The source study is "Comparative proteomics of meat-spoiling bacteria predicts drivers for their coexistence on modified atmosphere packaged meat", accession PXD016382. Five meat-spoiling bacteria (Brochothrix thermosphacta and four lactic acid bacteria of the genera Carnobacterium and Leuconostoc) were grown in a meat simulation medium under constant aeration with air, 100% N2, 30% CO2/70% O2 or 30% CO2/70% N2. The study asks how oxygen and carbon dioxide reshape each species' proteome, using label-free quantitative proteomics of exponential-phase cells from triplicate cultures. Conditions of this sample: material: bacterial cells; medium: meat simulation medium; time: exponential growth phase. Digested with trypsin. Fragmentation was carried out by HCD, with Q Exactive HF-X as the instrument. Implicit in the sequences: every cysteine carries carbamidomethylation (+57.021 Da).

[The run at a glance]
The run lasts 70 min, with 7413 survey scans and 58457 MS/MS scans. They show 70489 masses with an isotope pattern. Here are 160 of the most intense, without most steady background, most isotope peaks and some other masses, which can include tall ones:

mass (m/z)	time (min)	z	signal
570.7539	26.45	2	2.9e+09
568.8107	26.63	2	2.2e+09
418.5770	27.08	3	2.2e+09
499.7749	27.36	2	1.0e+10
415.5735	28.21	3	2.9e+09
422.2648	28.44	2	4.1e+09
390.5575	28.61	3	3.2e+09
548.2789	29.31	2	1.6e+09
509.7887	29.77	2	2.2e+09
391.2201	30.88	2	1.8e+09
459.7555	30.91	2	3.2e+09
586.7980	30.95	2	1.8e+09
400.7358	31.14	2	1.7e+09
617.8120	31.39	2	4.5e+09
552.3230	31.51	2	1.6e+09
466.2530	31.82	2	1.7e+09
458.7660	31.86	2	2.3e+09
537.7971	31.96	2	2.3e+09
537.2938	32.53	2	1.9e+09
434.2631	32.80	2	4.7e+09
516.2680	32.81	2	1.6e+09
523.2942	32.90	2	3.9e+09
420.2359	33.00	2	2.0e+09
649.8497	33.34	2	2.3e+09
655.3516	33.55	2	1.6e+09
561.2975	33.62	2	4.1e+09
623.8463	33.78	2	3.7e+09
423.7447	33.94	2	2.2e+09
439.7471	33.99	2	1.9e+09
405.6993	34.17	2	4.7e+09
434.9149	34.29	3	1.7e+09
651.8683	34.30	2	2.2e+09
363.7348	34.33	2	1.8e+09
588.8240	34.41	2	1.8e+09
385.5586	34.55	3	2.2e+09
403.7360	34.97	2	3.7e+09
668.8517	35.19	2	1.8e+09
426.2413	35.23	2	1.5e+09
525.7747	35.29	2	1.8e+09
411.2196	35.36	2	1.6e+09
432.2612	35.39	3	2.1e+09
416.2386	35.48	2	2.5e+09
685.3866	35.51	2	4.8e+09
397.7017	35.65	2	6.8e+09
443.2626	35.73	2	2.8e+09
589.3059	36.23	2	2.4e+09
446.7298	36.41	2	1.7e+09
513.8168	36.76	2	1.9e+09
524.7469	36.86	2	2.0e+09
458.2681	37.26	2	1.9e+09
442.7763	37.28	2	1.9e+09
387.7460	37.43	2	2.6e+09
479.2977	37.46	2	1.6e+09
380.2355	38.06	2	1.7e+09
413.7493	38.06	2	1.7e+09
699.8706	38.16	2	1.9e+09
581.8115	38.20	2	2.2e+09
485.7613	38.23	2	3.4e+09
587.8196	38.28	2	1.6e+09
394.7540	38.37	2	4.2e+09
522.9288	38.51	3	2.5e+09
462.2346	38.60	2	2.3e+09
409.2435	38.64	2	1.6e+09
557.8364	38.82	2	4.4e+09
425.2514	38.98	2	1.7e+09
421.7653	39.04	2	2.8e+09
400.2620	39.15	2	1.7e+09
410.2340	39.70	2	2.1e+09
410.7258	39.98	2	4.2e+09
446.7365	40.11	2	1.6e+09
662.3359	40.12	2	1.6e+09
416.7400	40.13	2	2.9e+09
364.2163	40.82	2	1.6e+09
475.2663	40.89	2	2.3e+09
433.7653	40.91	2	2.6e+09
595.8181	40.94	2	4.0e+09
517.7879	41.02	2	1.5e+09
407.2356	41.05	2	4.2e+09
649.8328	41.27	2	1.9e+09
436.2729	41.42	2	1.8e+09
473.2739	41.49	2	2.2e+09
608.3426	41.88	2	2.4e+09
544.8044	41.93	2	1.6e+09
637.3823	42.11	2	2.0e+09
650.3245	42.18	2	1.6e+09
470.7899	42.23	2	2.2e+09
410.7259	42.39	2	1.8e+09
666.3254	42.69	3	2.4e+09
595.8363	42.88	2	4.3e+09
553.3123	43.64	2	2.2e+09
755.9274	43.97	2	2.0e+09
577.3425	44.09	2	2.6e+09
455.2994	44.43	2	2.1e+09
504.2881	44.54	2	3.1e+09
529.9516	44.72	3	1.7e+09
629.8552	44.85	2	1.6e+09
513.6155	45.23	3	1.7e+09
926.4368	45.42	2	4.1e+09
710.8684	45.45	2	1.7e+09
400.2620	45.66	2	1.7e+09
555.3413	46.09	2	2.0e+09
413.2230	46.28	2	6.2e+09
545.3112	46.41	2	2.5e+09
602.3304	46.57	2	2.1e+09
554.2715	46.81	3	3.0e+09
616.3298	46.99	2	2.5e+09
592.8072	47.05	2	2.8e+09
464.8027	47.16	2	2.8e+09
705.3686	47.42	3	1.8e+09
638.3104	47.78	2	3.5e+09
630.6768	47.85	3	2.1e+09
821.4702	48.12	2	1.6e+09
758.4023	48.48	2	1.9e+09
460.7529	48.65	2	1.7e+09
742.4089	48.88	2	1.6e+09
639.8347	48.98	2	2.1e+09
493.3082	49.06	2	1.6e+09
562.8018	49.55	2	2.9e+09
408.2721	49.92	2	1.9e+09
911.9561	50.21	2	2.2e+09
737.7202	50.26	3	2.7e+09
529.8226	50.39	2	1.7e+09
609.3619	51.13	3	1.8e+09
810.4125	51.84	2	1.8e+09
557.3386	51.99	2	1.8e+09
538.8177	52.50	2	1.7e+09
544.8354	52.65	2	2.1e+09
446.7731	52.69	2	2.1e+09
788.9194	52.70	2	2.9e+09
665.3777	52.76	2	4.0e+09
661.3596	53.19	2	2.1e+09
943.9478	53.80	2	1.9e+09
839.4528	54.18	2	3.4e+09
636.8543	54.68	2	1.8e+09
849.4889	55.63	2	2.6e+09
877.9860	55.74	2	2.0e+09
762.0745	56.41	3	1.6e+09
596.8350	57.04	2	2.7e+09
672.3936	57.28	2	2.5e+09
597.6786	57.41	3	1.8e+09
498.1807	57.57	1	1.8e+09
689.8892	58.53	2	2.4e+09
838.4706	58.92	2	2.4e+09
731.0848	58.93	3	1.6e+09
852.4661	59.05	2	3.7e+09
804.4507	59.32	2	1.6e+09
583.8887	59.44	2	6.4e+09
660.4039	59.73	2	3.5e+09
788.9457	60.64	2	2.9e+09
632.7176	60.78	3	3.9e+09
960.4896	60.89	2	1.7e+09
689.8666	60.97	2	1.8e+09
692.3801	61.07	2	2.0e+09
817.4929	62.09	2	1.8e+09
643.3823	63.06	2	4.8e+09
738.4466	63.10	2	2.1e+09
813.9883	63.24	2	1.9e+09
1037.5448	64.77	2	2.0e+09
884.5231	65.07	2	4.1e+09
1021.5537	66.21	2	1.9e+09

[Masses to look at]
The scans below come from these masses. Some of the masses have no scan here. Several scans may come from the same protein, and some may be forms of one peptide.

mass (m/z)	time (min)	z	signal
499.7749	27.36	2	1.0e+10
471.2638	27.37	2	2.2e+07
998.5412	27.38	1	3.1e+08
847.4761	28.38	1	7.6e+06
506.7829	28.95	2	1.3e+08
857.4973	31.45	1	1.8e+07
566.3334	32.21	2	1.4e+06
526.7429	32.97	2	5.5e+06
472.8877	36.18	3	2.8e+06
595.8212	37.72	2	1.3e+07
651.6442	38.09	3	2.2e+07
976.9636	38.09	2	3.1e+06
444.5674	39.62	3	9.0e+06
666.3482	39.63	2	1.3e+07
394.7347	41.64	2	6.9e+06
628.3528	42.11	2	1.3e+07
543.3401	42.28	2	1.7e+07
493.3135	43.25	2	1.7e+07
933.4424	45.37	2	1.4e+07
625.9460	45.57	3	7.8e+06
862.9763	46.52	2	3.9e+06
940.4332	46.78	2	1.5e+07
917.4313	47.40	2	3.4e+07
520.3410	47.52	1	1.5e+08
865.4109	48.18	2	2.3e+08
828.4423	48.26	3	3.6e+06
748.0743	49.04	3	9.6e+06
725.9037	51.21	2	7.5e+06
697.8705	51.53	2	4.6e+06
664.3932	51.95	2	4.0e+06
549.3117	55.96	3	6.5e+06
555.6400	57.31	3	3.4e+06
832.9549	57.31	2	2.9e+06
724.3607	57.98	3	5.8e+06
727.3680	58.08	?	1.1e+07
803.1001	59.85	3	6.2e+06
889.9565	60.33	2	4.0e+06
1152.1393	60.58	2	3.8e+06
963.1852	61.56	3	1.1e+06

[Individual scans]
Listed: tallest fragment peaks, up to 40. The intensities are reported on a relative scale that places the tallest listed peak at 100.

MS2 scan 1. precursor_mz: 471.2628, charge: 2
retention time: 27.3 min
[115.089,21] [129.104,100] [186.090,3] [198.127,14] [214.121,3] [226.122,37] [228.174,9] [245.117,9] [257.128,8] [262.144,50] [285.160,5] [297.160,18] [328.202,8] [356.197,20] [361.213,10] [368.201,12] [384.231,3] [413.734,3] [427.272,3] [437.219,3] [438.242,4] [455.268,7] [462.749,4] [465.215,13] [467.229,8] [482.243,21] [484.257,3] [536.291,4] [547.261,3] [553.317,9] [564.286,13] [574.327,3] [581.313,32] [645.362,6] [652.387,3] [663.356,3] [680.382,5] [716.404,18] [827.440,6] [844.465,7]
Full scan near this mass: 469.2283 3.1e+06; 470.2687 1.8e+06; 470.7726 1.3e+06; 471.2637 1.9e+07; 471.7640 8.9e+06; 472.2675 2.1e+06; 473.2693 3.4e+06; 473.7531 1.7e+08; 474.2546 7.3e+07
Fragment assignments:
mz,ion
262.144,y2 +KD
361.213,y3 +V
574.327,y5 +NV
645.362,y6 +A
716.404,y7 +A
844.465,y8 +Q
226.122,b2 +PQ
297.160,b3 +A
368.201,b4 +A
482.243,b5 +N
581.313,b6 +V
680.382,b7 +V
245.117,y2-NH3
827.440,y8-NH3
413.734,y8-H2O++
465.215,b5-NH3
564.286,b6-NH3
663.356,b7-NH3
198.127,a2
553.317,a6
652.387,a7
462.749,precursor-NH3++
186.090,AN internal
214.121,NV internal
228.174,VK internal
257.128,AAN internal
285.160,ANV internal
356.197,AANV internal
384.231,ANVV internal
Best match: PQAANVVKD
Est. probability: 0.99

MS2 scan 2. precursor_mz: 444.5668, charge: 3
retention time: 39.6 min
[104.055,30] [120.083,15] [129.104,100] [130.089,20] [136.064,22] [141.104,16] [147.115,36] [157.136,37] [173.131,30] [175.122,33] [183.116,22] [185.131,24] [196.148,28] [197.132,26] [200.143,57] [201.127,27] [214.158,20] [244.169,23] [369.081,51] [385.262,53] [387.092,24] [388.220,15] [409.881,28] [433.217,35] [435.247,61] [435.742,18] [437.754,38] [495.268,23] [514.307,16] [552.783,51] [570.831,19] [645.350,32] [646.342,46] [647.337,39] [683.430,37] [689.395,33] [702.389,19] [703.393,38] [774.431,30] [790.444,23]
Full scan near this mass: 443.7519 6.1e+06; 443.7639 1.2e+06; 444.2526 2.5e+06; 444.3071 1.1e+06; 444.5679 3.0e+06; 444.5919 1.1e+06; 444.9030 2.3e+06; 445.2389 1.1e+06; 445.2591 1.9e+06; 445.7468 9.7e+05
Fragment assignments:
mz,ion
147.115,y1 +K
647.337,y5
388.220,y6++ +K
437.754,y7++ +V
495.268,y8++ +D
552.783,y9++ +D
129.104,y1-H2O
130.089,y1-NH3
200.143,a2
Best match: NIDDVKEELEK
Est. probability: 0.99

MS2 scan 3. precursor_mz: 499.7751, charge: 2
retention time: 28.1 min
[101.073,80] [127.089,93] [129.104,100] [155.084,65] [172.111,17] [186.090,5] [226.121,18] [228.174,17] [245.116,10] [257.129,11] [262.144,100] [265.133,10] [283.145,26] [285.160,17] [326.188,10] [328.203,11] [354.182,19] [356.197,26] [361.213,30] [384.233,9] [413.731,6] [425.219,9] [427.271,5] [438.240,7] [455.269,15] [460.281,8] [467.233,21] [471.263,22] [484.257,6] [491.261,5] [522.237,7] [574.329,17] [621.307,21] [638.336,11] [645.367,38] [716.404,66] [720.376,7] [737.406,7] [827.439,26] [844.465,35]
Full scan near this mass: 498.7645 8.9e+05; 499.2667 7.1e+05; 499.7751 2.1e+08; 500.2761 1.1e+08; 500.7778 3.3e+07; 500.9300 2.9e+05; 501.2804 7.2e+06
Against scan 1, this peptide measures about 57.02 Da heavier. The two peak together, so the shorter may have broken off the longer in the ion source. Shared peaks include scan 1's y2, y3, y5, y6, y7 and y8. Moved by the same mass: that scan's b2 to 283.145 (b3 here), b3 to 354.182 (b4 here), b4 to 425.219 (b5 here), b6 to 638.336 (b7 here), b7 to 737.406 (b8 here).
Fragment assignments:
mz,ion
262.144,y2 +KD
361.213,y3 +V
460.281,y4 +V
574.329,y5 +N
645.367,y6 +A
716.404,y7 +A
844.465,y8 +Q
471.263,y9++ +P
155.084,b2 +GP
283.145,b3 +Q
354.182,b4 +A
425.219,b5 +A
638.336,b7 +NV
737.406,b8 +V
245.116,y2-NH3
827.439,y8-NH3
413.731,y8-H2O++
265.133,b3-H2O
522.237,b6-NH3
621.307,b7-NH3
720.376,b8-NH3
127.089,a2
326.188,a4
491.261,precursor-NH3++
186.090,AN internal
226.121,PQ internal
228.174,VK internal
257.129,AAN internal
285.160,ANV internal
356.197,AANV internal
384.233,ANVV internal
101.073,immonium Q
Best match: GPQAANVVKD
Est. probability: 0.99

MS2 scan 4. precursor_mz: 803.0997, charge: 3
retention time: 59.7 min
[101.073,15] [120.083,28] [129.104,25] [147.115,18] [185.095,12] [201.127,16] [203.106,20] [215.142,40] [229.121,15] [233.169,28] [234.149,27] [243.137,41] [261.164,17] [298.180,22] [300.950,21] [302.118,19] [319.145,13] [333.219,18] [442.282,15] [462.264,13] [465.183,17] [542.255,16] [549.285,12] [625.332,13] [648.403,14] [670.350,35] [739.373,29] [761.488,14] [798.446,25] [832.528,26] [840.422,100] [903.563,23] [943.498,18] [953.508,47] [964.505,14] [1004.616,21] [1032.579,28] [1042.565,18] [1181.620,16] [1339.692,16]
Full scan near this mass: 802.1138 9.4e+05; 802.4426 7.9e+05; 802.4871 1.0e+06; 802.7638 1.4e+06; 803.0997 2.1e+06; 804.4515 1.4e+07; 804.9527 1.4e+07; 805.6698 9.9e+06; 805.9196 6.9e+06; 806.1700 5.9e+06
Fragment assignments: none
Best match: no confident match

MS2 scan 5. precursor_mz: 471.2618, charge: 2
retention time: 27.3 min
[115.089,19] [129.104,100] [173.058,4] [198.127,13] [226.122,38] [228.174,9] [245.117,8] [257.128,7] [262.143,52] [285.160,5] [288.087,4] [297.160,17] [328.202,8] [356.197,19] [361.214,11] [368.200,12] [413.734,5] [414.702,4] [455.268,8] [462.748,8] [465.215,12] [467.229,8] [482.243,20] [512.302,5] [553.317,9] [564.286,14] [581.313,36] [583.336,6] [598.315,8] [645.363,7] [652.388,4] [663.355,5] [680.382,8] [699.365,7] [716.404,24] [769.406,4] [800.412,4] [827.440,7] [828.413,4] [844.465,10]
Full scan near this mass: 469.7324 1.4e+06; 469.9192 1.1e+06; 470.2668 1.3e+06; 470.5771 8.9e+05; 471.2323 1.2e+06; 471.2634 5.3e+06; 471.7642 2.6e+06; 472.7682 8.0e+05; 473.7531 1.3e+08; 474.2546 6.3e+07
Same precursor as scan 1 and at about the same time. Recurring here: scan 1's b5, b6, b7, y2, y3, y6, y7 and y8.
Fragment assignments:
mz,ion
262.143,y2 +KD
361.214,y3 +V
645.363,y6 +ANV
716.404,y7 +A
844.465,y8 +Q
226.122,b2 +PQ
297.160,b3 +A
368.200,b4 +A
482.243,b5 +N
581.313,b6 +V
680.382,b7 +V
245.117,y2-NH3
827.440,y8-NH3
413.734,y8-H2O++
465.215,b5-NH3
564.286,b6-NH3
663.355,b7-NH3
198.127,a2
553.317,a6
652.388,a7
462.748,precursor-NH3++
228.174,VK internal
257.128,AAN internal
285.160,ANV internal
356.197,AANV internal
Best match: PQAANVVKD
Est. probability: 0.99

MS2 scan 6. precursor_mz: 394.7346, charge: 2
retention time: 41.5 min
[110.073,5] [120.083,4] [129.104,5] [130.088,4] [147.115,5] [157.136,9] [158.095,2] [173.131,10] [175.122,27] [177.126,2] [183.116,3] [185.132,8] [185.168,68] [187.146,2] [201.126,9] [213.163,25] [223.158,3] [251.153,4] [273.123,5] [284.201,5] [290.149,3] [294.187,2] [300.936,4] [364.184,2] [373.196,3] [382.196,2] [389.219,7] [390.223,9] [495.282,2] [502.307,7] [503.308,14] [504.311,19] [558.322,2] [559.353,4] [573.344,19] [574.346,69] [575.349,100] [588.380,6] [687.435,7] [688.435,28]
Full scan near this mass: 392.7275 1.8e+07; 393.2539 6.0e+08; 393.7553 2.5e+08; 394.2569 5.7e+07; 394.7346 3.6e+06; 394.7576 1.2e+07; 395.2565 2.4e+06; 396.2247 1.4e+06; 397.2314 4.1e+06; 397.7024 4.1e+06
Fragment assignments:
mz,ion
147.115,y1 +K
588.380,y6
130.088,y1-NH3
Best match: EATGLGLK
Est. probability: 0.30

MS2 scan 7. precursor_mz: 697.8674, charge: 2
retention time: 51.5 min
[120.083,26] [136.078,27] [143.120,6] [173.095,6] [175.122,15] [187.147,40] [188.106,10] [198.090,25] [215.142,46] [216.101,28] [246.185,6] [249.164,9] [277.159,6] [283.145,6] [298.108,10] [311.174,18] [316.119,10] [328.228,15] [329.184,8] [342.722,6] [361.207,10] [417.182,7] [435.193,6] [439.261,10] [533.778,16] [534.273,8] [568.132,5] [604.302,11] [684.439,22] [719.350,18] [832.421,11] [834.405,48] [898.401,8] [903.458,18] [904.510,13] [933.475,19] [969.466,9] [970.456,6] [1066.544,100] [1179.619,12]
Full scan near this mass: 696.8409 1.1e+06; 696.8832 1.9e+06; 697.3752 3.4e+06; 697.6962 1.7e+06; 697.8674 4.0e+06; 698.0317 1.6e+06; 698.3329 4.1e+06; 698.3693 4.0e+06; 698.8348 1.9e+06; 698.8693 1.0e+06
Fragment assignments:
mz,ion
175.122,y1 +R
969.466,y7
1066.544,y8 +P
533.778,y8++
1179.619,y9 +I
216.101,b2 +NT
329.184,b3 +I
198.090,b2-H2O
311.174,b3-H2O
188.106,a2
187.147,TI-CO internal
215.142,TI internal
120.083,immonium F
136.078,immonium Y
Best match: NTIPYQQFLDR
Est. probability: 0.90

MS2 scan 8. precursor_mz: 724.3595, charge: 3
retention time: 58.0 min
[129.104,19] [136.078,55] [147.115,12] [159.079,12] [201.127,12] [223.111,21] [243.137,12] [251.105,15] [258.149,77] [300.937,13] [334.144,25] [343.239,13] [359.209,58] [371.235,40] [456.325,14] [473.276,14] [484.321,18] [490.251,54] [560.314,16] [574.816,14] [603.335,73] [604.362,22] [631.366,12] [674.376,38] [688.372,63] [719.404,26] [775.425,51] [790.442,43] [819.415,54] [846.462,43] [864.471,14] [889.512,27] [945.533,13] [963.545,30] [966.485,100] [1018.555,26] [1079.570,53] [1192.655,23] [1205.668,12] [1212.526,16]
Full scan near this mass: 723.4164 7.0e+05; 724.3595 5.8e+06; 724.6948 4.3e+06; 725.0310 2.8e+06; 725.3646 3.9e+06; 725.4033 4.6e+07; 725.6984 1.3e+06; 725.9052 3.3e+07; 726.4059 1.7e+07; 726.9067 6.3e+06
Fragment assignments:
mz,ion
359.209,y3 +PSR
490.251,y4 +M
603.335,y5 +L
674.376,y6 +A
775.425,y7 +T
846.462,y8 +A
251.105,b2 +YS
1212.526,b10
334.144,b3-H2O
223.111,a2
136.078,immonium Y
Best match: YSTVEEMKEDIATALMPSR
Est. probability: 0.90

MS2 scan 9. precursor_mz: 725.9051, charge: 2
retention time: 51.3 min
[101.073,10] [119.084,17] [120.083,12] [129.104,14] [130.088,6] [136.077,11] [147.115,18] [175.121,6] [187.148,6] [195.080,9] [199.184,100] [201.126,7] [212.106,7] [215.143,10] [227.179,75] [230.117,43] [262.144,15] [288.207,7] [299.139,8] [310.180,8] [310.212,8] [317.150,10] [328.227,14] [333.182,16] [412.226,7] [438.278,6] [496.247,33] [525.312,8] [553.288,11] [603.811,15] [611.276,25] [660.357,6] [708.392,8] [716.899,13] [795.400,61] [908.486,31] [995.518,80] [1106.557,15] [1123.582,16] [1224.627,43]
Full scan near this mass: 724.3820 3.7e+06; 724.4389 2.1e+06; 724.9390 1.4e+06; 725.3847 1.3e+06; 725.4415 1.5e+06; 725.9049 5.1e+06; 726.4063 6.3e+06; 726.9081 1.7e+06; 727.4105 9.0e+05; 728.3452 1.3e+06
Fragment assignments:
mz,ion
147.115,y1 +K
262.144,y2 +D
333.182,y3 +A
496.247,y4 +Y
611.276,y5 +D
795.400,y7 +AL
908.486,y8 +L
995.518,y9 +S
1123.582,y10 +Q
1224.627,y11 +T
227.179,b2 +LL
328.227,b3 +T
129.104,y1-H2O
130.088,y1-NH3
1106.557,y10-NH3
553.288,y10-H2O++
603.811,y11-H2O++
660.357,y12-H2O++
438.278,b4-H2O
525.312,b5-H2O
199.184,a2
716.899,precursor-H2O++
187.148,LT-CO internal
201.126,SL internal
212.106,TQ-H2O internal
215.143,LT internal
230.117,TQ internal
299.139,TQS-H2O internal
317.150,TQS internal
101.073,immonium Q
136.077,immonium Y
Best match: LLTQSLALDYADK
Est. probability: 0.99

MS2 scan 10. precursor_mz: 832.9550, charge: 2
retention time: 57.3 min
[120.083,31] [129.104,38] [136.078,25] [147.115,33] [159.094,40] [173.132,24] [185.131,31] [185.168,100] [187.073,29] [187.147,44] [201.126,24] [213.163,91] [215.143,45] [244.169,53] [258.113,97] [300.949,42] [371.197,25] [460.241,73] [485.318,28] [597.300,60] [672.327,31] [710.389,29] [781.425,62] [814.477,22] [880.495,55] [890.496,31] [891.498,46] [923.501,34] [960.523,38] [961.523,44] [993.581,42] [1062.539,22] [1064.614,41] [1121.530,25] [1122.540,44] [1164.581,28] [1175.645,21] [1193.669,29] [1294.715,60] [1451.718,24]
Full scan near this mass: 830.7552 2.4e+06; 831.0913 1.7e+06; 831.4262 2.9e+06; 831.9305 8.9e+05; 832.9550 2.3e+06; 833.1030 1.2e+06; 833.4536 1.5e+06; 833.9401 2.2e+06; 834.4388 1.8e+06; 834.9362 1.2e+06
Fragment assignments:
mz,ion
460.241,y4
597.300,y5 +H
710.389,y6 +L
781.425,y7 +A
880.495,y8 +V
993.581,y9 +L
1064.614,y10 +A
1193.669,y11 +E
1294.715,y12 +T
187.073,b2 +DA
258.113,b3 +A
371.197,b4 +I
672.327,b7 +TEA
1175.645,y11-H2O
Best match: DAAITEALVALHPMGR
Est. probability: 0.99

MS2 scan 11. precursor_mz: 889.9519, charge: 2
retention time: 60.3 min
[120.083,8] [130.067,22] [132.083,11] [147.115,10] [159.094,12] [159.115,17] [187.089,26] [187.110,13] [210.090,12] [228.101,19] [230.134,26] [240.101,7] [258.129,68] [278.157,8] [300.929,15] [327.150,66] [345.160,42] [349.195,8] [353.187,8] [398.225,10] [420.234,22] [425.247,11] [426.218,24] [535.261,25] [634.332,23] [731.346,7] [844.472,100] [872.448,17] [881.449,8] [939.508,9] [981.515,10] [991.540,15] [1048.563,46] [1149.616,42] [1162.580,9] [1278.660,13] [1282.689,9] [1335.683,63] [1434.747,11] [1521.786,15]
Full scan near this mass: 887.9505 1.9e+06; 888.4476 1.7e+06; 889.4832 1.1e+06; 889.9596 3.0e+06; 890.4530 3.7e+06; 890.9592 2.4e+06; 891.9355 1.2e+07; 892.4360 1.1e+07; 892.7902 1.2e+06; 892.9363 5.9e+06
Fragment assignments:
mz,ion
147.115,y1 +K
278.157,y2 +M
349.195,y3 +A
420.234,y4 +A
535.261,y5 +D
634.332,y6 +V
844.472,y8 +PI
991.540,y9 +F
1048.563,y10 +G
1149.616,y11 +T
1278.660,y12 +E
1335.683,y13 +G
1434.747,y14 +V
1521.786,y15 +S
258.129,b2 +AW
345.160,b3 +S
731.346,b7
327.150,b3-H2O
426.218,b4-H2O
230.134,a2
881.449,precursor-NH3++
159.115,SV-CO internal
187.110,SV internal
425.247,PIVD internal
120.083,immonium F
159.094,immonium W
Best match: AWSVGETGFPIVDAAMK
Est. probability: 0.90

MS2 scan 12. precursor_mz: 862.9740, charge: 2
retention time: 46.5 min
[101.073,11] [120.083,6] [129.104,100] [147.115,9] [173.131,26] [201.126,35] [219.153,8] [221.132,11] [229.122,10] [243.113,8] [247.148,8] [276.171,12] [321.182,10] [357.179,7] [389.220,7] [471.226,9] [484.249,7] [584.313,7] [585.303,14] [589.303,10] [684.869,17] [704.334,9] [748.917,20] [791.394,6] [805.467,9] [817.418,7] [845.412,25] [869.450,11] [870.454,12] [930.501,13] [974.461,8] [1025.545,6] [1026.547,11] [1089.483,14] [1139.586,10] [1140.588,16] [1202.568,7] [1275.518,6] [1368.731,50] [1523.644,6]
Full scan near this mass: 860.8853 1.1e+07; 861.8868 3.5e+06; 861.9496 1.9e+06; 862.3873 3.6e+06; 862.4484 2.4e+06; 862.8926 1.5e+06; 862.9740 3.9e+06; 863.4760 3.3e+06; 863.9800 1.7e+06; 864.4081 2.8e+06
Fragment assignments:
mz,ion
147.115,y1 +K
389.220,y4 +GNA
589.303,y6 +AE
704.334,y7 +D
817.418,y8 +I
930.501,y9 +L
1368.731,y13
684.869,y13++
748.917,y14++ +K
805.467,y15++ +I
229.122,b2 +DI
129.104,y1-H2O
201.126,a2
243.113,GNA internal
101.073,immonium Q
Best match: DIKPQNVLIDAEGNAK
Est. probability: 0.99
Further peaks fit a co-eluting peptide: DLQNLNGVANVTYSSK [z=2] - y3 321.182, b3 357.179, b4 471.226, y4 484.249, b5 584.313, y8 869.450, y10 1025.545, y11 1139.586

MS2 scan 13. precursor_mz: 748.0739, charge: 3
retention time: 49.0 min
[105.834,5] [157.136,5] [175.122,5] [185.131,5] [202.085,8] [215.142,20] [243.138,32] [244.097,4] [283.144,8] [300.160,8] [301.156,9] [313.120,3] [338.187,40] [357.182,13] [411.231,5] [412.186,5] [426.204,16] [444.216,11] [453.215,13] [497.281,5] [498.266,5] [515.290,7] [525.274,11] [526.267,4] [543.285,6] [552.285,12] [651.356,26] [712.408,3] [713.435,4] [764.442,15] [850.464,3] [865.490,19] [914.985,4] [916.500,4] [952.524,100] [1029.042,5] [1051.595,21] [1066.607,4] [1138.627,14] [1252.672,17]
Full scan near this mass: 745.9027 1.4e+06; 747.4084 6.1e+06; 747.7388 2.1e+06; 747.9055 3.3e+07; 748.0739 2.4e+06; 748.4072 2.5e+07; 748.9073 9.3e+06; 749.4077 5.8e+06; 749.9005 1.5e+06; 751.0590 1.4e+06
Fragment assignments: none
Best match: unknown

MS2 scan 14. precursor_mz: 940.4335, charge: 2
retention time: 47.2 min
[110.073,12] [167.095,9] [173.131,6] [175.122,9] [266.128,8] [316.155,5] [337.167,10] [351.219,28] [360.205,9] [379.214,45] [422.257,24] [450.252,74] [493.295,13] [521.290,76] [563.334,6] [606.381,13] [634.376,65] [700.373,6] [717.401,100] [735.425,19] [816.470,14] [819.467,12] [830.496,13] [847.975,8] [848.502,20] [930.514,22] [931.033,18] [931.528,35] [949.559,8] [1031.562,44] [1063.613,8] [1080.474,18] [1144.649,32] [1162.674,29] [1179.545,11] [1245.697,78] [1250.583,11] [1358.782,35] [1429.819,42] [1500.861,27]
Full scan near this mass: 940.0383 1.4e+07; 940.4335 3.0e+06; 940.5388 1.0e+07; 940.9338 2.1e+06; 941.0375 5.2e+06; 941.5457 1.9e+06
Fragment assignments:
mz,ion
175.122,y1 +R
360.205,y3 +GQ
1080.474,y9
1179.545,y10 +V
1250.583,y11 +A
316.155,b3 +SLD
173.131,a2
Best match: SLDEGQAVS[+27.9949]FDVEDGQR
Est. probability: 0.35

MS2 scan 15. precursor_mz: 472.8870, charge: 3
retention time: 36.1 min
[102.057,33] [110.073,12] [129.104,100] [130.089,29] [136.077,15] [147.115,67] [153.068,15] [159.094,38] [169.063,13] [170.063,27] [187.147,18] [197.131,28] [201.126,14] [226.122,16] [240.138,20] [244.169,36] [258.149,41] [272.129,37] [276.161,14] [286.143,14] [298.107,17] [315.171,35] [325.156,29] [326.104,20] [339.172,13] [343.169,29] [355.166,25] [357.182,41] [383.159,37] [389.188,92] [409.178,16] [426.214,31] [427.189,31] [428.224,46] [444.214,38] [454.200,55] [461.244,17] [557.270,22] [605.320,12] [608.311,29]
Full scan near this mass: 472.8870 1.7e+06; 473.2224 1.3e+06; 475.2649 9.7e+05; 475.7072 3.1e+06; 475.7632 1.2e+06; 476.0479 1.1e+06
Fragment assignments:
mz,ion
426.214,y3 +HNR
557.270,y4 +M
339.172,b3-NH3
110.073,immonium H
159.094,immonium W
Best match: QLNCTGWMHNR
Est. probability: 0.60

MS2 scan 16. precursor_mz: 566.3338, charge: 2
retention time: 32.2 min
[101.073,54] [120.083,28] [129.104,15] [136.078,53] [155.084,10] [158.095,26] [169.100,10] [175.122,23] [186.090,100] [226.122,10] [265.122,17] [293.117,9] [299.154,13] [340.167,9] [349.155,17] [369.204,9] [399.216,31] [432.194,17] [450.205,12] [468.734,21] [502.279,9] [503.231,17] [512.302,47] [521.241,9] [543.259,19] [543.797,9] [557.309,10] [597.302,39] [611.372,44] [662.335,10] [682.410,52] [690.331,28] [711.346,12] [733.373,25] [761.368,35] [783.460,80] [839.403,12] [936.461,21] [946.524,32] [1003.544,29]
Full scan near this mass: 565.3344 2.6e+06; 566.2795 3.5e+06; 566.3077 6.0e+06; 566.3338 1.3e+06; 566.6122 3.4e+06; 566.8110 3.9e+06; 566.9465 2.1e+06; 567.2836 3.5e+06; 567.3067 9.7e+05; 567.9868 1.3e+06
Fragment assignments: none
Best match: no reliable match

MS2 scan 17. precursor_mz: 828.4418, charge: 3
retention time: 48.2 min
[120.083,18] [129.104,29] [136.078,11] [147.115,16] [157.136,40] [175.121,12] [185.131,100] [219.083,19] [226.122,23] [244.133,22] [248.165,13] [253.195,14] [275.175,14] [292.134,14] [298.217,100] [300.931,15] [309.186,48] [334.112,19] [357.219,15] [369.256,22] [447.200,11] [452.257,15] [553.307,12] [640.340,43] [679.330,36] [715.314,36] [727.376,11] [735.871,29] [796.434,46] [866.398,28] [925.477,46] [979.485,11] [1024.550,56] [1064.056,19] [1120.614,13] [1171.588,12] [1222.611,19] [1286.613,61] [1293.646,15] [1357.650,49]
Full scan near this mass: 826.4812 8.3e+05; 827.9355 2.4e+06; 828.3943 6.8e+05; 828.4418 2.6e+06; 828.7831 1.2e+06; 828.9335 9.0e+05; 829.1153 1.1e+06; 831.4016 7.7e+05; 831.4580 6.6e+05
Fragment assignments:
mz,ion
147.115,y1 +K
275.175,y2 +Q
1064.056,y19++
1120.614,y20++ +I
244.133,b2 +DK
357.219,b3 +I
129.104,y1-H2O
226.122,b2-H2O
925.477,b17-H2O++
Best match: DKIADIEGLETNKVDEPIIDQK
Est. probability: 0.60
Further peaks fit a co-eluting peptide: ALIANM[+15.9949]VEGVSTGFTK [z=2] - b2 185.131, y2 248.165, b3 298.217, b4 369.256, y4 452.257, y5 553.307, y6 640.340, y8 796.434, y10 1024.550, y11 1171.588

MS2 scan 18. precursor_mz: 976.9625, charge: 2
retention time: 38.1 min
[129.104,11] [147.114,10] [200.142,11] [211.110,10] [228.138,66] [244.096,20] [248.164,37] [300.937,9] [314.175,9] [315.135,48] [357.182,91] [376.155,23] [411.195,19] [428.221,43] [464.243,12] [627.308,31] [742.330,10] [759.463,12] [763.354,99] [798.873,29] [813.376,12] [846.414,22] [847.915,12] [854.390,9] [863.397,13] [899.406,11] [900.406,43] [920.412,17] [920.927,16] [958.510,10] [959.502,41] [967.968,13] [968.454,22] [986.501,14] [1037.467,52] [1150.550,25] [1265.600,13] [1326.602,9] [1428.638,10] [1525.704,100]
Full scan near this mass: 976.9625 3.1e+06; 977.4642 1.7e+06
Fragment assignments:
mz,ion
147.114,y1 +K
248.164,y2 +T
464.243,y4 +SE
627.308,y5 +Y
742.330,y6 +D
813.376,y7 +A
900.406,y8 +S
1037.467,y9 +H
1150.550,y10 +I
1428.638,y12 +YD
1525.704,y13 +P
763.354,y13++
798.873,y14++ +A
863.397,y15++ +E
920.412,y16++ +N
228.138,b2 +IN
357.182,b3 +E
428.221,b4 +A
1326.602,b12
129.104,y1-H2O
854.390,y15-H2O++
211.110,b2-NH3
411.195,b4-NH3
200.142,a2
968.454,precursor-NH3++
244.096,NE internal
315.135,NEA internal
376.155,PYD internal
Best match: INEAPYDIHSADYSETK
Est. probability: 0.99

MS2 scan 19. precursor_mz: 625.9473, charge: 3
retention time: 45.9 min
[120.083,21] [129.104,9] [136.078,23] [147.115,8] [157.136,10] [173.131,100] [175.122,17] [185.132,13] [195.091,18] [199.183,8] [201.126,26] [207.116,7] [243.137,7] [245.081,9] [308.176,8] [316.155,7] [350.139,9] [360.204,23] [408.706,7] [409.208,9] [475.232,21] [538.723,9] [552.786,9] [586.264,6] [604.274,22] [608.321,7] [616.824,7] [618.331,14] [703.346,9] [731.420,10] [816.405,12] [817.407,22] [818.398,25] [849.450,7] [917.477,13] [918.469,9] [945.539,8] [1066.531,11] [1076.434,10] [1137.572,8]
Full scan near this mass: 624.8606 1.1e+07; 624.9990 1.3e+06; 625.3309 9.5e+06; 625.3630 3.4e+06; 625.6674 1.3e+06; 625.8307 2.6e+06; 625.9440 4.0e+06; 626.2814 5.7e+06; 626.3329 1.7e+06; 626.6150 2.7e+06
Fragment assignments:
mz,ion
175.122,y1 +R
360.204,y3 +GQ
475.232,y4 +D
604.274,y5 +E
703.346,y6 +V
1076.434,y9 +SFD[+23.9581]
538.723,y9++
201.126,b2 +SL
316.155,b3 +D
586.264,y5-H2O
173.131,a2
245.081,DE internal
120.083,immonium F
Best match: SLDEGQAVSFDVEDGQR with an aluminium ion in place of three protons (+23.958 Da); the site is not settled
Est. probability: 0.90

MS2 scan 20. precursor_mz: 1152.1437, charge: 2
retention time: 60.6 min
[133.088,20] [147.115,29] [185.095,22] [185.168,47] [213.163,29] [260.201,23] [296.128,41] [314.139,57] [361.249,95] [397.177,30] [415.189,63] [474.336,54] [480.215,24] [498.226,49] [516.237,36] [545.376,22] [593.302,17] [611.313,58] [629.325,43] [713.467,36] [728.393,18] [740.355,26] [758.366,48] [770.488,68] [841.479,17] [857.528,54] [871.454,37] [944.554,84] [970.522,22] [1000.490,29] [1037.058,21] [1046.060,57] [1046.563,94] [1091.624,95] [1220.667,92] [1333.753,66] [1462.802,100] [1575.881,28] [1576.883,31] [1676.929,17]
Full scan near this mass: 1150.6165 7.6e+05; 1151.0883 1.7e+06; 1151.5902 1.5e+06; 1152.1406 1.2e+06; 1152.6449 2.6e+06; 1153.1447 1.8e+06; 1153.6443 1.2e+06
Fragment assignments:
mz,ion
147.115,y1 +K
260.201,y2 +L
361.249,y3 +T
474.336,y4 +I
545.376,y5 +A
713.467,y7 +PA
770.488,y8 +G
857.528,y9 +S
944.554,y10 +S
1091.624,y11 +F
1220.667,y12 +E
1333.753,y13 +L
1462.802,y14 +E
1575.881,y15 +I
1676.929,y16 +T
1046.060,y20++
213.163,b2 +IV
728.393,b7
841.479,b8 +I
970.522,b9 +E
1037.058,y20-H2O++
185.168,a2
185.095,PS internal
296.128,PSE-H2O internal
314.139,PSE internal
415.189,PSET internal
516.237,PSETT internal
629.325,PSETTI internal
1046.563,y20++ isotope
1576.883,y15 isotope
Best match: IVPSETTIELEFSSGPAAITLK
Est. probability: 0.99

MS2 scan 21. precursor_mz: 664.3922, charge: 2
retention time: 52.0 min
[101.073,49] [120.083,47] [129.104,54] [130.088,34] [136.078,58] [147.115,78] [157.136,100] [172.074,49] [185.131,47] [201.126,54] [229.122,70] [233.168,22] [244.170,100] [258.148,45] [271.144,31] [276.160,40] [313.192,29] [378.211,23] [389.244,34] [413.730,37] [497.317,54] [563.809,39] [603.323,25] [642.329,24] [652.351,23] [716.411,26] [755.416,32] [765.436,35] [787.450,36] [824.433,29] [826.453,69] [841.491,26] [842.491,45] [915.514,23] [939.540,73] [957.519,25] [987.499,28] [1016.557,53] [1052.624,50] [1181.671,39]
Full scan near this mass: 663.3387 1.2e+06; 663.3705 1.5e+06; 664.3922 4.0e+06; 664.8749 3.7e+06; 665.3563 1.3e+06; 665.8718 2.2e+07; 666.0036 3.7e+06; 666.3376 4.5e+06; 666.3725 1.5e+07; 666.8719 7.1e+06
Fragment assignments:
mz,ion
147.115,y1 +K
276.160,y2 +E
389.244,y3 +L
642.329,b5
755.416,b6 +I
378.211,b6++
826.453,b7 +A
413.730,b7++
939.540,b8 +L
1052.624,b9 +L
1181.671,b10 +E
129.104,y1-H2O
130.088,y1-NH3
258.148,y2-H2O
101.073,immonium Q
Best match: RDEQLIALLEK
Est. probability: 0.95

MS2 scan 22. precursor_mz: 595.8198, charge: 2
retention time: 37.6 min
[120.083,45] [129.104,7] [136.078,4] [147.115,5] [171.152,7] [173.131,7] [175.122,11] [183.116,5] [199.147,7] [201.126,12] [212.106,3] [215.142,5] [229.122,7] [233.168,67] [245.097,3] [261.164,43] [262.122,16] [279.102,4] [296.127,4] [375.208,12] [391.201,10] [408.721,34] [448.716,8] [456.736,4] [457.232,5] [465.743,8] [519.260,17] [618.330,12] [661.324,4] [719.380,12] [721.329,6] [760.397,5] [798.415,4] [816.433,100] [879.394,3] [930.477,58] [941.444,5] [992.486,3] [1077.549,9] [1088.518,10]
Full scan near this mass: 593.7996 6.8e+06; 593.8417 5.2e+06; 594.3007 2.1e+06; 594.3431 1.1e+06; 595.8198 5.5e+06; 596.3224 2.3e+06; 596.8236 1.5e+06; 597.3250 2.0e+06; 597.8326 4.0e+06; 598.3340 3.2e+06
Fragment assignments:
mz,ion
175.122,y1 +R
391.201,y3 +SE
519.260,y4 +Q
618.330,y5 +V
719.380,y6 +T
816.433,y7 +P
408.721,y7++
930.477,y8 +N
465.743,y8++
1077.549,y9 +F
261.164,b2 +IF
375.208,b3 +N
798.415,y7-H2O
456.736,y8-H2O++
457.232,y8-NH3++
233.168,a2
173.131,TV-CO internal
183.116,TV-H2O internal
201.126,TV internal
212.106,NP internal
262.122,FN internal
120.083,immonium F
Best match: IFNPTVQSER
Est. probability: 0.99

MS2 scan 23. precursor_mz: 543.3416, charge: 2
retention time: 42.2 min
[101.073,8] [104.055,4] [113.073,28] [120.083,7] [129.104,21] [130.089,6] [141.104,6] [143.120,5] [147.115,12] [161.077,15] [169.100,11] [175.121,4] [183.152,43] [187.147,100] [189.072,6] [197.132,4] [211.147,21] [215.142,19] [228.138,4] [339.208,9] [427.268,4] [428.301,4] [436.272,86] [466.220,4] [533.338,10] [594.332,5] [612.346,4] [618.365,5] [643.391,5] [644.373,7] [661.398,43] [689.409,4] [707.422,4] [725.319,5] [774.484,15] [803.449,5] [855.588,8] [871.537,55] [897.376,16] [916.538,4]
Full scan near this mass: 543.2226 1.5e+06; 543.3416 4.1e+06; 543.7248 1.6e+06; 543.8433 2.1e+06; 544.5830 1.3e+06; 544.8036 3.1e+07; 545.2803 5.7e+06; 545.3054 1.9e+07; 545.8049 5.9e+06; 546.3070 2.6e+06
Fragment assignments:
mz,ion
147.115,y1 +K
533.338,y5
661.398,y6 +Q
774.484,y7 +I
871.537,y8 +P
436.272,y8++
215.142,b2 +TI
129.104,y1-H2O
130.089,y1-NH3
643.391,y6-H2O
644.373,y6-NH3
427.268,y8-H2O++
197.132,b2-H2O
707.422,b7-H2O
187.147,a2
183.152,IP-CO internal
211.147,IP internal
339.208,PIQ internal
612.346,PIQTAT internal
101.073,immonium Q
Best match: TIPIQTATIK
Est. probability: 0.99

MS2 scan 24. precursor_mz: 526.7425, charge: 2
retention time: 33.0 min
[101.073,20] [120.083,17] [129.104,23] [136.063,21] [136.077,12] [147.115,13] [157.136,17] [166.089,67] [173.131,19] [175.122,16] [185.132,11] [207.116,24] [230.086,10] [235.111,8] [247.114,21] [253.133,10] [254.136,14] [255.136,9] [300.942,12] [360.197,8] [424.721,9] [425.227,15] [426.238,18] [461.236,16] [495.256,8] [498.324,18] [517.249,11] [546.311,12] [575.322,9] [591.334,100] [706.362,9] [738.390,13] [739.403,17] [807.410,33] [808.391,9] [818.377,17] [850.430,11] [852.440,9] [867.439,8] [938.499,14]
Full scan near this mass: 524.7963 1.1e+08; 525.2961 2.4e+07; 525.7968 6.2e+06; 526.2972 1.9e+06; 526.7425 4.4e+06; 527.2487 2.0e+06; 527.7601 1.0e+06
Fragment assignments:
mz,ion
175.122,y1 +R
360.197,y3 +GQ
818.377,y7
235.111,b2 +SF
207.116,a2
120.083,immonium F
Best match: SFDVEDGQR
Est. probability: 0.30

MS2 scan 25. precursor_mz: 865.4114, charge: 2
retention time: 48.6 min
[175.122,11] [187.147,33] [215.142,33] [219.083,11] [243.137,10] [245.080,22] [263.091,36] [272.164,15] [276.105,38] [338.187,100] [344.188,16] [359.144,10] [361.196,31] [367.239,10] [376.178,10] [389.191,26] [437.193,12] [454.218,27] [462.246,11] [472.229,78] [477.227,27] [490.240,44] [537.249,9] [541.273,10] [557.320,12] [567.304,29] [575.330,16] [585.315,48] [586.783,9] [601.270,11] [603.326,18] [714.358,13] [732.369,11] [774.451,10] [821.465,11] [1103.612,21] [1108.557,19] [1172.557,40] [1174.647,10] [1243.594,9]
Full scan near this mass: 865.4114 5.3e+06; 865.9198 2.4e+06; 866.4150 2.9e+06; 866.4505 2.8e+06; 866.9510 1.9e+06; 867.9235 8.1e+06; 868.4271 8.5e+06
Fragment assignments: none
Best match: none found

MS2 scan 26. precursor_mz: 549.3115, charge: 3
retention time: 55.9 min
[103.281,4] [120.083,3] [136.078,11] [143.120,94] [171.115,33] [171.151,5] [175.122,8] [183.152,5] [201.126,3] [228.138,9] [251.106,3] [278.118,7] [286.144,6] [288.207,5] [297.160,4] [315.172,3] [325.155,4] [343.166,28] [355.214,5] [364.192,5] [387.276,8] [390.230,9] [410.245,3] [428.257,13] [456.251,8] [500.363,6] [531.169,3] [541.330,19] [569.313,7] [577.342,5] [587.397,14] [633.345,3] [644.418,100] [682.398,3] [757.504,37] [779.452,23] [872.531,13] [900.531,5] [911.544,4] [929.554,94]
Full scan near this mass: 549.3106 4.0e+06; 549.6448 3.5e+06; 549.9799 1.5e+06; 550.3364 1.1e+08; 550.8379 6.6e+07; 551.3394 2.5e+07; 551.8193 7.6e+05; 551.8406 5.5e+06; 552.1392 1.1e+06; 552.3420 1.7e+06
Fragment assignments:
mz,ion
355.214,y3 +HAK
569.313,y5 +VD
682.398,y6 +I
779.452,y7 +P
390.230,y7++
278.118,b2 +YN
201.126,y2-NH3
136.078,immonium Y
Best match: YNISYIIPIVDHAK
Est. probability: 0.90

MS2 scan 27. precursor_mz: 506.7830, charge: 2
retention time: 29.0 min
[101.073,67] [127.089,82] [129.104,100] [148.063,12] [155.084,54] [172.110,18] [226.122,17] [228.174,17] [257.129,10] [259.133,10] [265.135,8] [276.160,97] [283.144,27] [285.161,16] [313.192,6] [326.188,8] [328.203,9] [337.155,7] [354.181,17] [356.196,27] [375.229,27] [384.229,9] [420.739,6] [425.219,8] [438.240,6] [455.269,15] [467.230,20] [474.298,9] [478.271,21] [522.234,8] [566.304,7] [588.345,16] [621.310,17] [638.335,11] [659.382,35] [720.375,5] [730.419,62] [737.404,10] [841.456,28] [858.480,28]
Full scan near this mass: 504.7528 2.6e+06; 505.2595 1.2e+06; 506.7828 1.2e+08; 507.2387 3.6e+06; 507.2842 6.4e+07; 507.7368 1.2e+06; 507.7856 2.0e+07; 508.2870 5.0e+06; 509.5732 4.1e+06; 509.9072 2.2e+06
Fragment assignments: none
Best match: unassigned

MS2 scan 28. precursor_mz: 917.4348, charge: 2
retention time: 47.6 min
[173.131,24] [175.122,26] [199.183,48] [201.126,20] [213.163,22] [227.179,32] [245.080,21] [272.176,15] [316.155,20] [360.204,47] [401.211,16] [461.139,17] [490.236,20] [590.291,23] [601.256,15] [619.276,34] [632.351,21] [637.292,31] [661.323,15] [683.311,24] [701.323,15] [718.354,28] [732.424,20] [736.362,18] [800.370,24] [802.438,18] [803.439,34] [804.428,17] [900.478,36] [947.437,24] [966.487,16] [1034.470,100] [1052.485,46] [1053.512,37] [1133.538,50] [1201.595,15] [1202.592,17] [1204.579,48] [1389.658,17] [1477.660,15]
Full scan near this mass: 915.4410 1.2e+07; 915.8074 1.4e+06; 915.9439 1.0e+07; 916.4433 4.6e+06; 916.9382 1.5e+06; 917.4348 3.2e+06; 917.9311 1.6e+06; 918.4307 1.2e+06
Fragment assignments:
mz,ion
175.122,y1 +R
360.204,y3 +GQ
800.370,y7
947.437,y8 +F
1034.470,y9 +S
1133.538,y10 +V
1204.579,y11 +A
1389.658,y13 +GQ
201.126,b2 +SL
316.155,b3 +D
701.323,b7
683.311,b7-H2O
173.131,a2
245.080,DE internal
Best match: SLDEGQAVSFDVED[-18.0106]GQR
Est. probability: 0.35
Not ruled out: SLDEGQAVSFD[-18.0106]VEDGQR (0.35); SLDEGQAVSFDVE[-18.0106]DGQR (0.15)

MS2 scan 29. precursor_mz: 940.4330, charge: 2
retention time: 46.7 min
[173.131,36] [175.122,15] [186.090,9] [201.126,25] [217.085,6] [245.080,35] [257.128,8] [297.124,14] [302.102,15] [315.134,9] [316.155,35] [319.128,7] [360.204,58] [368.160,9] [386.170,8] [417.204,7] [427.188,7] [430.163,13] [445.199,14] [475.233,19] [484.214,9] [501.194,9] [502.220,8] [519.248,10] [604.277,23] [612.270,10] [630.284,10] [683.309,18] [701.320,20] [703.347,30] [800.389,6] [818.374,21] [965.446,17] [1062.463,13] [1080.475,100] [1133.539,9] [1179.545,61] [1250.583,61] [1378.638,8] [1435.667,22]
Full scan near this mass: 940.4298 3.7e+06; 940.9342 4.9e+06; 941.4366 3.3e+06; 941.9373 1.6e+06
Against scan 19, this peptide measures about 4.03 Da heavier. The peaks in common include scan 19's b2, b3, y1, y3, y4, y5 and y6. Shifted by that mass: scan 19's y9 to 1080.475.
Fragment assignments:
mz,ion
175.122,y1 +R
360.204,y3 +GQ
475.233,y4 +D
604.277,y5 +E
703.347,y6 +V
818.374,y7 +D
965.446,y8 +F
1080.475,y9 +S[+27.9949]
1179.545,y10 +V
1250.583,y11 +A
1378.638,y12 +Q
1435.667,y13 +G
201.126,b2 +SL
316.155,b3 +D
445.199,b4 +E
502.220,b5 +G
630.284,b6 +Q
701.320,b7 +A
800.389,b8 +V
1062.463,y9-H2O
427.188,b4-H2O
484.214,b5-H2O
612.270,b6-H2O
683.309,b7-H2O
173.131,a2
417.204,a4
186.090,GQ internal
217.085,DE-CO internal
245.080,DE internal
257.128,GQA internal
297.124,EGQ-H2O internal
302.102,DEG internal
315.134,EGQ internal
386.170,EGQA internal
430.163,DEGQ internal
Best match: SLDEGQAVS[+27.9949]FDVEDGQR
Est. probability: 0.90

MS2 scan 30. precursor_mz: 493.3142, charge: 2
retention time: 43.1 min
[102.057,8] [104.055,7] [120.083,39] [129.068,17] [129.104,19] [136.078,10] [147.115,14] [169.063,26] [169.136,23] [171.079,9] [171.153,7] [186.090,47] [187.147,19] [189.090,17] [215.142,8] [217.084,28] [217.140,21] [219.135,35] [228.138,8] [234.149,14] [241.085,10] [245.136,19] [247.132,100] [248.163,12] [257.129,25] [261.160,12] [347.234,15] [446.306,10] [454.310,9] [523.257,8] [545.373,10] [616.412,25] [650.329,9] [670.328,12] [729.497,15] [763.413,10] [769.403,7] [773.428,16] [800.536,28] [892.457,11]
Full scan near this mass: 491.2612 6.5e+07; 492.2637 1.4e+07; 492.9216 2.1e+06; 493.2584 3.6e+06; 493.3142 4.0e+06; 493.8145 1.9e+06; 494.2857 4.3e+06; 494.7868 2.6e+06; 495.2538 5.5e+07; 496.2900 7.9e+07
Fragment assignments:
mz,ion
147.115,y1 +K
234.149,y2 +S
347.234,y3 +I
446.306,y4 +V
545.373,y5 +V
616.412,y6 +A
729.497,y7 +L
800.536,y8 +A
186.090,b2 +GQ
257.129,b3 +A
129.104,y1-H2O
169.063,b2-NH3
Best match: GQALAVVISK
Est. probability: 0.99

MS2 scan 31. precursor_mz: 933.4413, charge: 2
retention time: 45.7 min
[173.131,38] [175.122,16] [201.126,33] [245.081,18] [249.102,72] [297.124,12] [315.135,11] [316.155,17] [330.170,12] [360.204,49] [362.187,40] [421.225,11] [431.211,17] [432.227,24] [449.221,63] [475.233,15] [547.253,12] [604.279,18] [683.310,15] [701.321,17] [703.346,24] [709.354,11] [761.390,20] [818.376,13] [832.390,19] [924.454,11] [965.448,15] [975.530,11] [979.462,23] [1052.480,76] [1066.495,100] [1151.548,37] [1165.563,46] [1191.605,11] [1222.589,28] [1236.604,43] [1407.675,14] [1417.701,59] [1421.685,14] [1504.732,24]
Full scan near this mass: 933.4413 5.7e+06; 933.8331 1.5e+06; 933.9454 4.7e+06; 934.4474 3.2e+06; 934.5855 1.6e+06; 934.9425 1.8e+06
Fragment assignments: none
Best match: unassigned

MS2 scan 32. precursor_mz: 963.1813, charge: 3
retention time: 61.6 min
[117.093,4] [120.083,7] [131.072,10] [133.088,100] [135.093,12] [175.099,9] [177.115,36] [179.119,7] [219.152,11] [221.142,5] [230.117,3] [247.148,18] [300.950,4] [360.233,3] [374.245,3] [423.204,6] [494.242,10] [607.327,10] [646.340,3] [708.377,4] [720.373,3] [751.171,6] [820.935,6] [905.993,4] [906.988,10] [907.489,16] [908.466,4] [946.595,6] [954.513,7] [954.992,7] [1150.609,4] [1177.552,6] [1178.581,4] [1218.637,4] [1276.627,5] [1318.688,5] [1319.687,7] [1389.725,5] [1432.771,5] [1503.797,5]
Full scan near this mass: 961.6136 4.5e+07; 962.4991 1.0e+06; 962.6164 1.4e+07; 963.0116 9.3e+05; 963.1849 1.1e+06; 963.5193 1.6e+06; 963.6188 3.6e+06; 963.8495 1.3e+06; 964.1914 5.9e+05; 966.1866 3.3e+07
Fragment assignments:
mz,ion
646.340,y6
1177.552,y11
1276.627,y12 +V
1389.725,y13 +I
906.988,y18++
247.148,b2 +FV
360.233,b3 +I
219.152,a2
120.083,immonium F
907.489,y18++ isotope
Best match: FVITQMLNQPLGGVIVNCGSIHSFAGK
Est. probability: 0.90

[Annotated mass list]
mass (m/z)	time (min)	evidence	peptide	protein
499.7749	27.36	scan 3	GPQAANVVKD	cspC
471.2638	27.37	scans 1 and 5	PQAANVVKD	cspC
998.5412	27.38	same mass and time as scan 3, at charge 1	GPQAANVVKD	cspC
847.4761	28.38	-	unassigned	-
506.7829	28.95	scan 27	unassigned	-
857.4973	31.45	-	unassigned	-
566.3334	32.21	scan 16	unassigned	-
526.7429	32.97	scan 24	SFDVEDGQR (only a guess)	cspC, if the peptide is right
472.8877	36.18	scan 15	QLNCTGWMHNR (uncertain)	Deoxyribodipyrimidine photo-lyase (A0A1D2L5Q7), if the peptide is right
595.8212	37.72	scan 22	IFNPTVQSER	Deoxyribodipyrimidine photo-lyase (A0A1D2L5Q7)
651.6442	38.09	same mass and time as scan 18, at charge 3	INEAPYDIHSADYSETK	Serine/threonine-protein kinase PrkC (A0A1D2LDL6)
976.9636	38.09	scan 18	INEAPYDIHSADYSETK	Serine/threonine-protein kinase PrkC (A0A1D2LDL6)
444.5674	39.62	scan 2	NIDDVKEELEK	Serine/threonine-protein kinase PrkC (A0A1D2LDL6)
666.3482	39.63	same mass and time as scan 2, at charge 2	NIDDVKEELEK	Serine/threonine-protein kinase PrkC (A0A1D2LDL6)
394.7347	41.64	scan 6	EATGLGLK (only a guess)	-
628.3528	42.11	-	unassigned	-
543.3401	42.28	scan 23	TIPIQTATIK	Serine/threonine-protein kinase PrkC (A0A1D2LDL6)
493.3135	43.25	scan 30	GQALAVVISK	Serine/threonine-protein kinase PrkC (A0A1D2LDL6)
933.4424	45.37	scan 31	unassigned	-
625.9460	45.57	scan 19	SLDEGQAVSFDVEDGQR with an aluminium ion in place of three protons (+23.958 Da); the site is not settled	cspC
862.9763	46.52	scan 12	DIKPQNVLIDAEGNAK	Serine/threonine-protein kinase PrkC (A0A1D2LDL6)
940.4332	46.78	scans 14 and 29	SLDEGQAVS[+27.9949]FDVEDGQR	cspC
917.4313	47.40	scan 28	SLDEGQAVSFDVED[-18.0106]GQR (site uncertain)	cspC
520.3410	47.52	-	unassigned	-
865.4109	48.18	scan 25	unassigned	-
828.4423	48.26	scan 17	DKIADIEGLETNKVDEPIIDQK (uncertain)	Serine/threonine-protein kinase PrkC (A0A1D2LDL6), if the peptide is right
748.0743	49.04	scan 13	unassigned	-
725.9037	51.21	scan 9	LLTQSLALDYADK	NAD(P)-dependent oxidoreductase (A0A1D2LFG5)
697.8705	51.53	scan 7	NTIPYQQFLDR	Deoxyribodipyrimidine photo-lyase (A0A1D2L5Q7)
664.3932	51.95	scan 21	RDEQLIALLEK	Deoxyribodipyrimidine photo-lyase (A0A1D2L5Q7)
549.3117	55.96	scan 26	YNISYIIPIVDHAK	Deoxyribodipyrimidine photo-lyase (A0A1D2L5Q7)
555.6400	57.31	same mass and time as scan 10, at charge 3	DAAITEALVALHPMGR	NAD(P)-dependent oxidoreductase (A0A1D2LFG5)
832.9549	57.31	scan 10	DAAITEALVALHPMGR	NAD(P)-dependent oxidoreductase (A0A1D2LFG5)
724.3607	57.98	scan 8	YSTVEEMKEDIATALMPSR	Serine/threonine-protein kinase PrkC (A0A1D2LDL6)
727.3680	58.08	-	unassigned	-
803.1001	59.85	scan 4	unassigned	-
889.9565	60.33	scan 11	AWSVGETGFPIVDAAMK	Deoxyribodipyrimidine photo-lyase (A0A1D2L5Q7)
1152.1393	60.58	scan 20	IVPSETTIELEFSSGPAAITLK	Serine/threonine-protein kinase PrkC (A0A1D2LDL6)
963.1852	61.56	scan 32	FVITQMLNQPLGGVIVNCGSIHSFAGK	NAD(P)-dependent oxidoreductase (A0A1D2LFG5)

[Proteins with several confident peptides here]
- Scans 1, 3, 5, 19, 28 and 29: 3 peptides of Cold-shock protein (cspC, A0A1D2KNC0). These scans cover residues 40-66 of its 66 residues. Scans 14 and 24 may belong here too.
- Scans 2, 8, 12, 18, 20, 23 and 30: 7 peptides of Serine/threonine-protein kinase PrkC (CNY62_11790, A0A1D2LDL6). These scans cover residues 134-149, 257-302, 442-452, 484-505 and 555-564 of its 672 residues. Scan 17 may belong here too.
- Scans 7, 11, 21, 22 and 26: 5 peptides of Deoxyribodipyrimidine photo-lyase (CNY62_02955, A0A1D2L5Q7). These scans cover residues 107-128, 310-326, 393-402 and 431-444 of its 460 residues. Scan 15 may belong here too.
- Scans 9, 10 and 32: 3 peptides of NAD(P)-dependent oxidoreductase (CNY62_07870, A0A1D2LFG5). These scans cover residues 122-148, 163-175 and 196-211 of its 247 residues.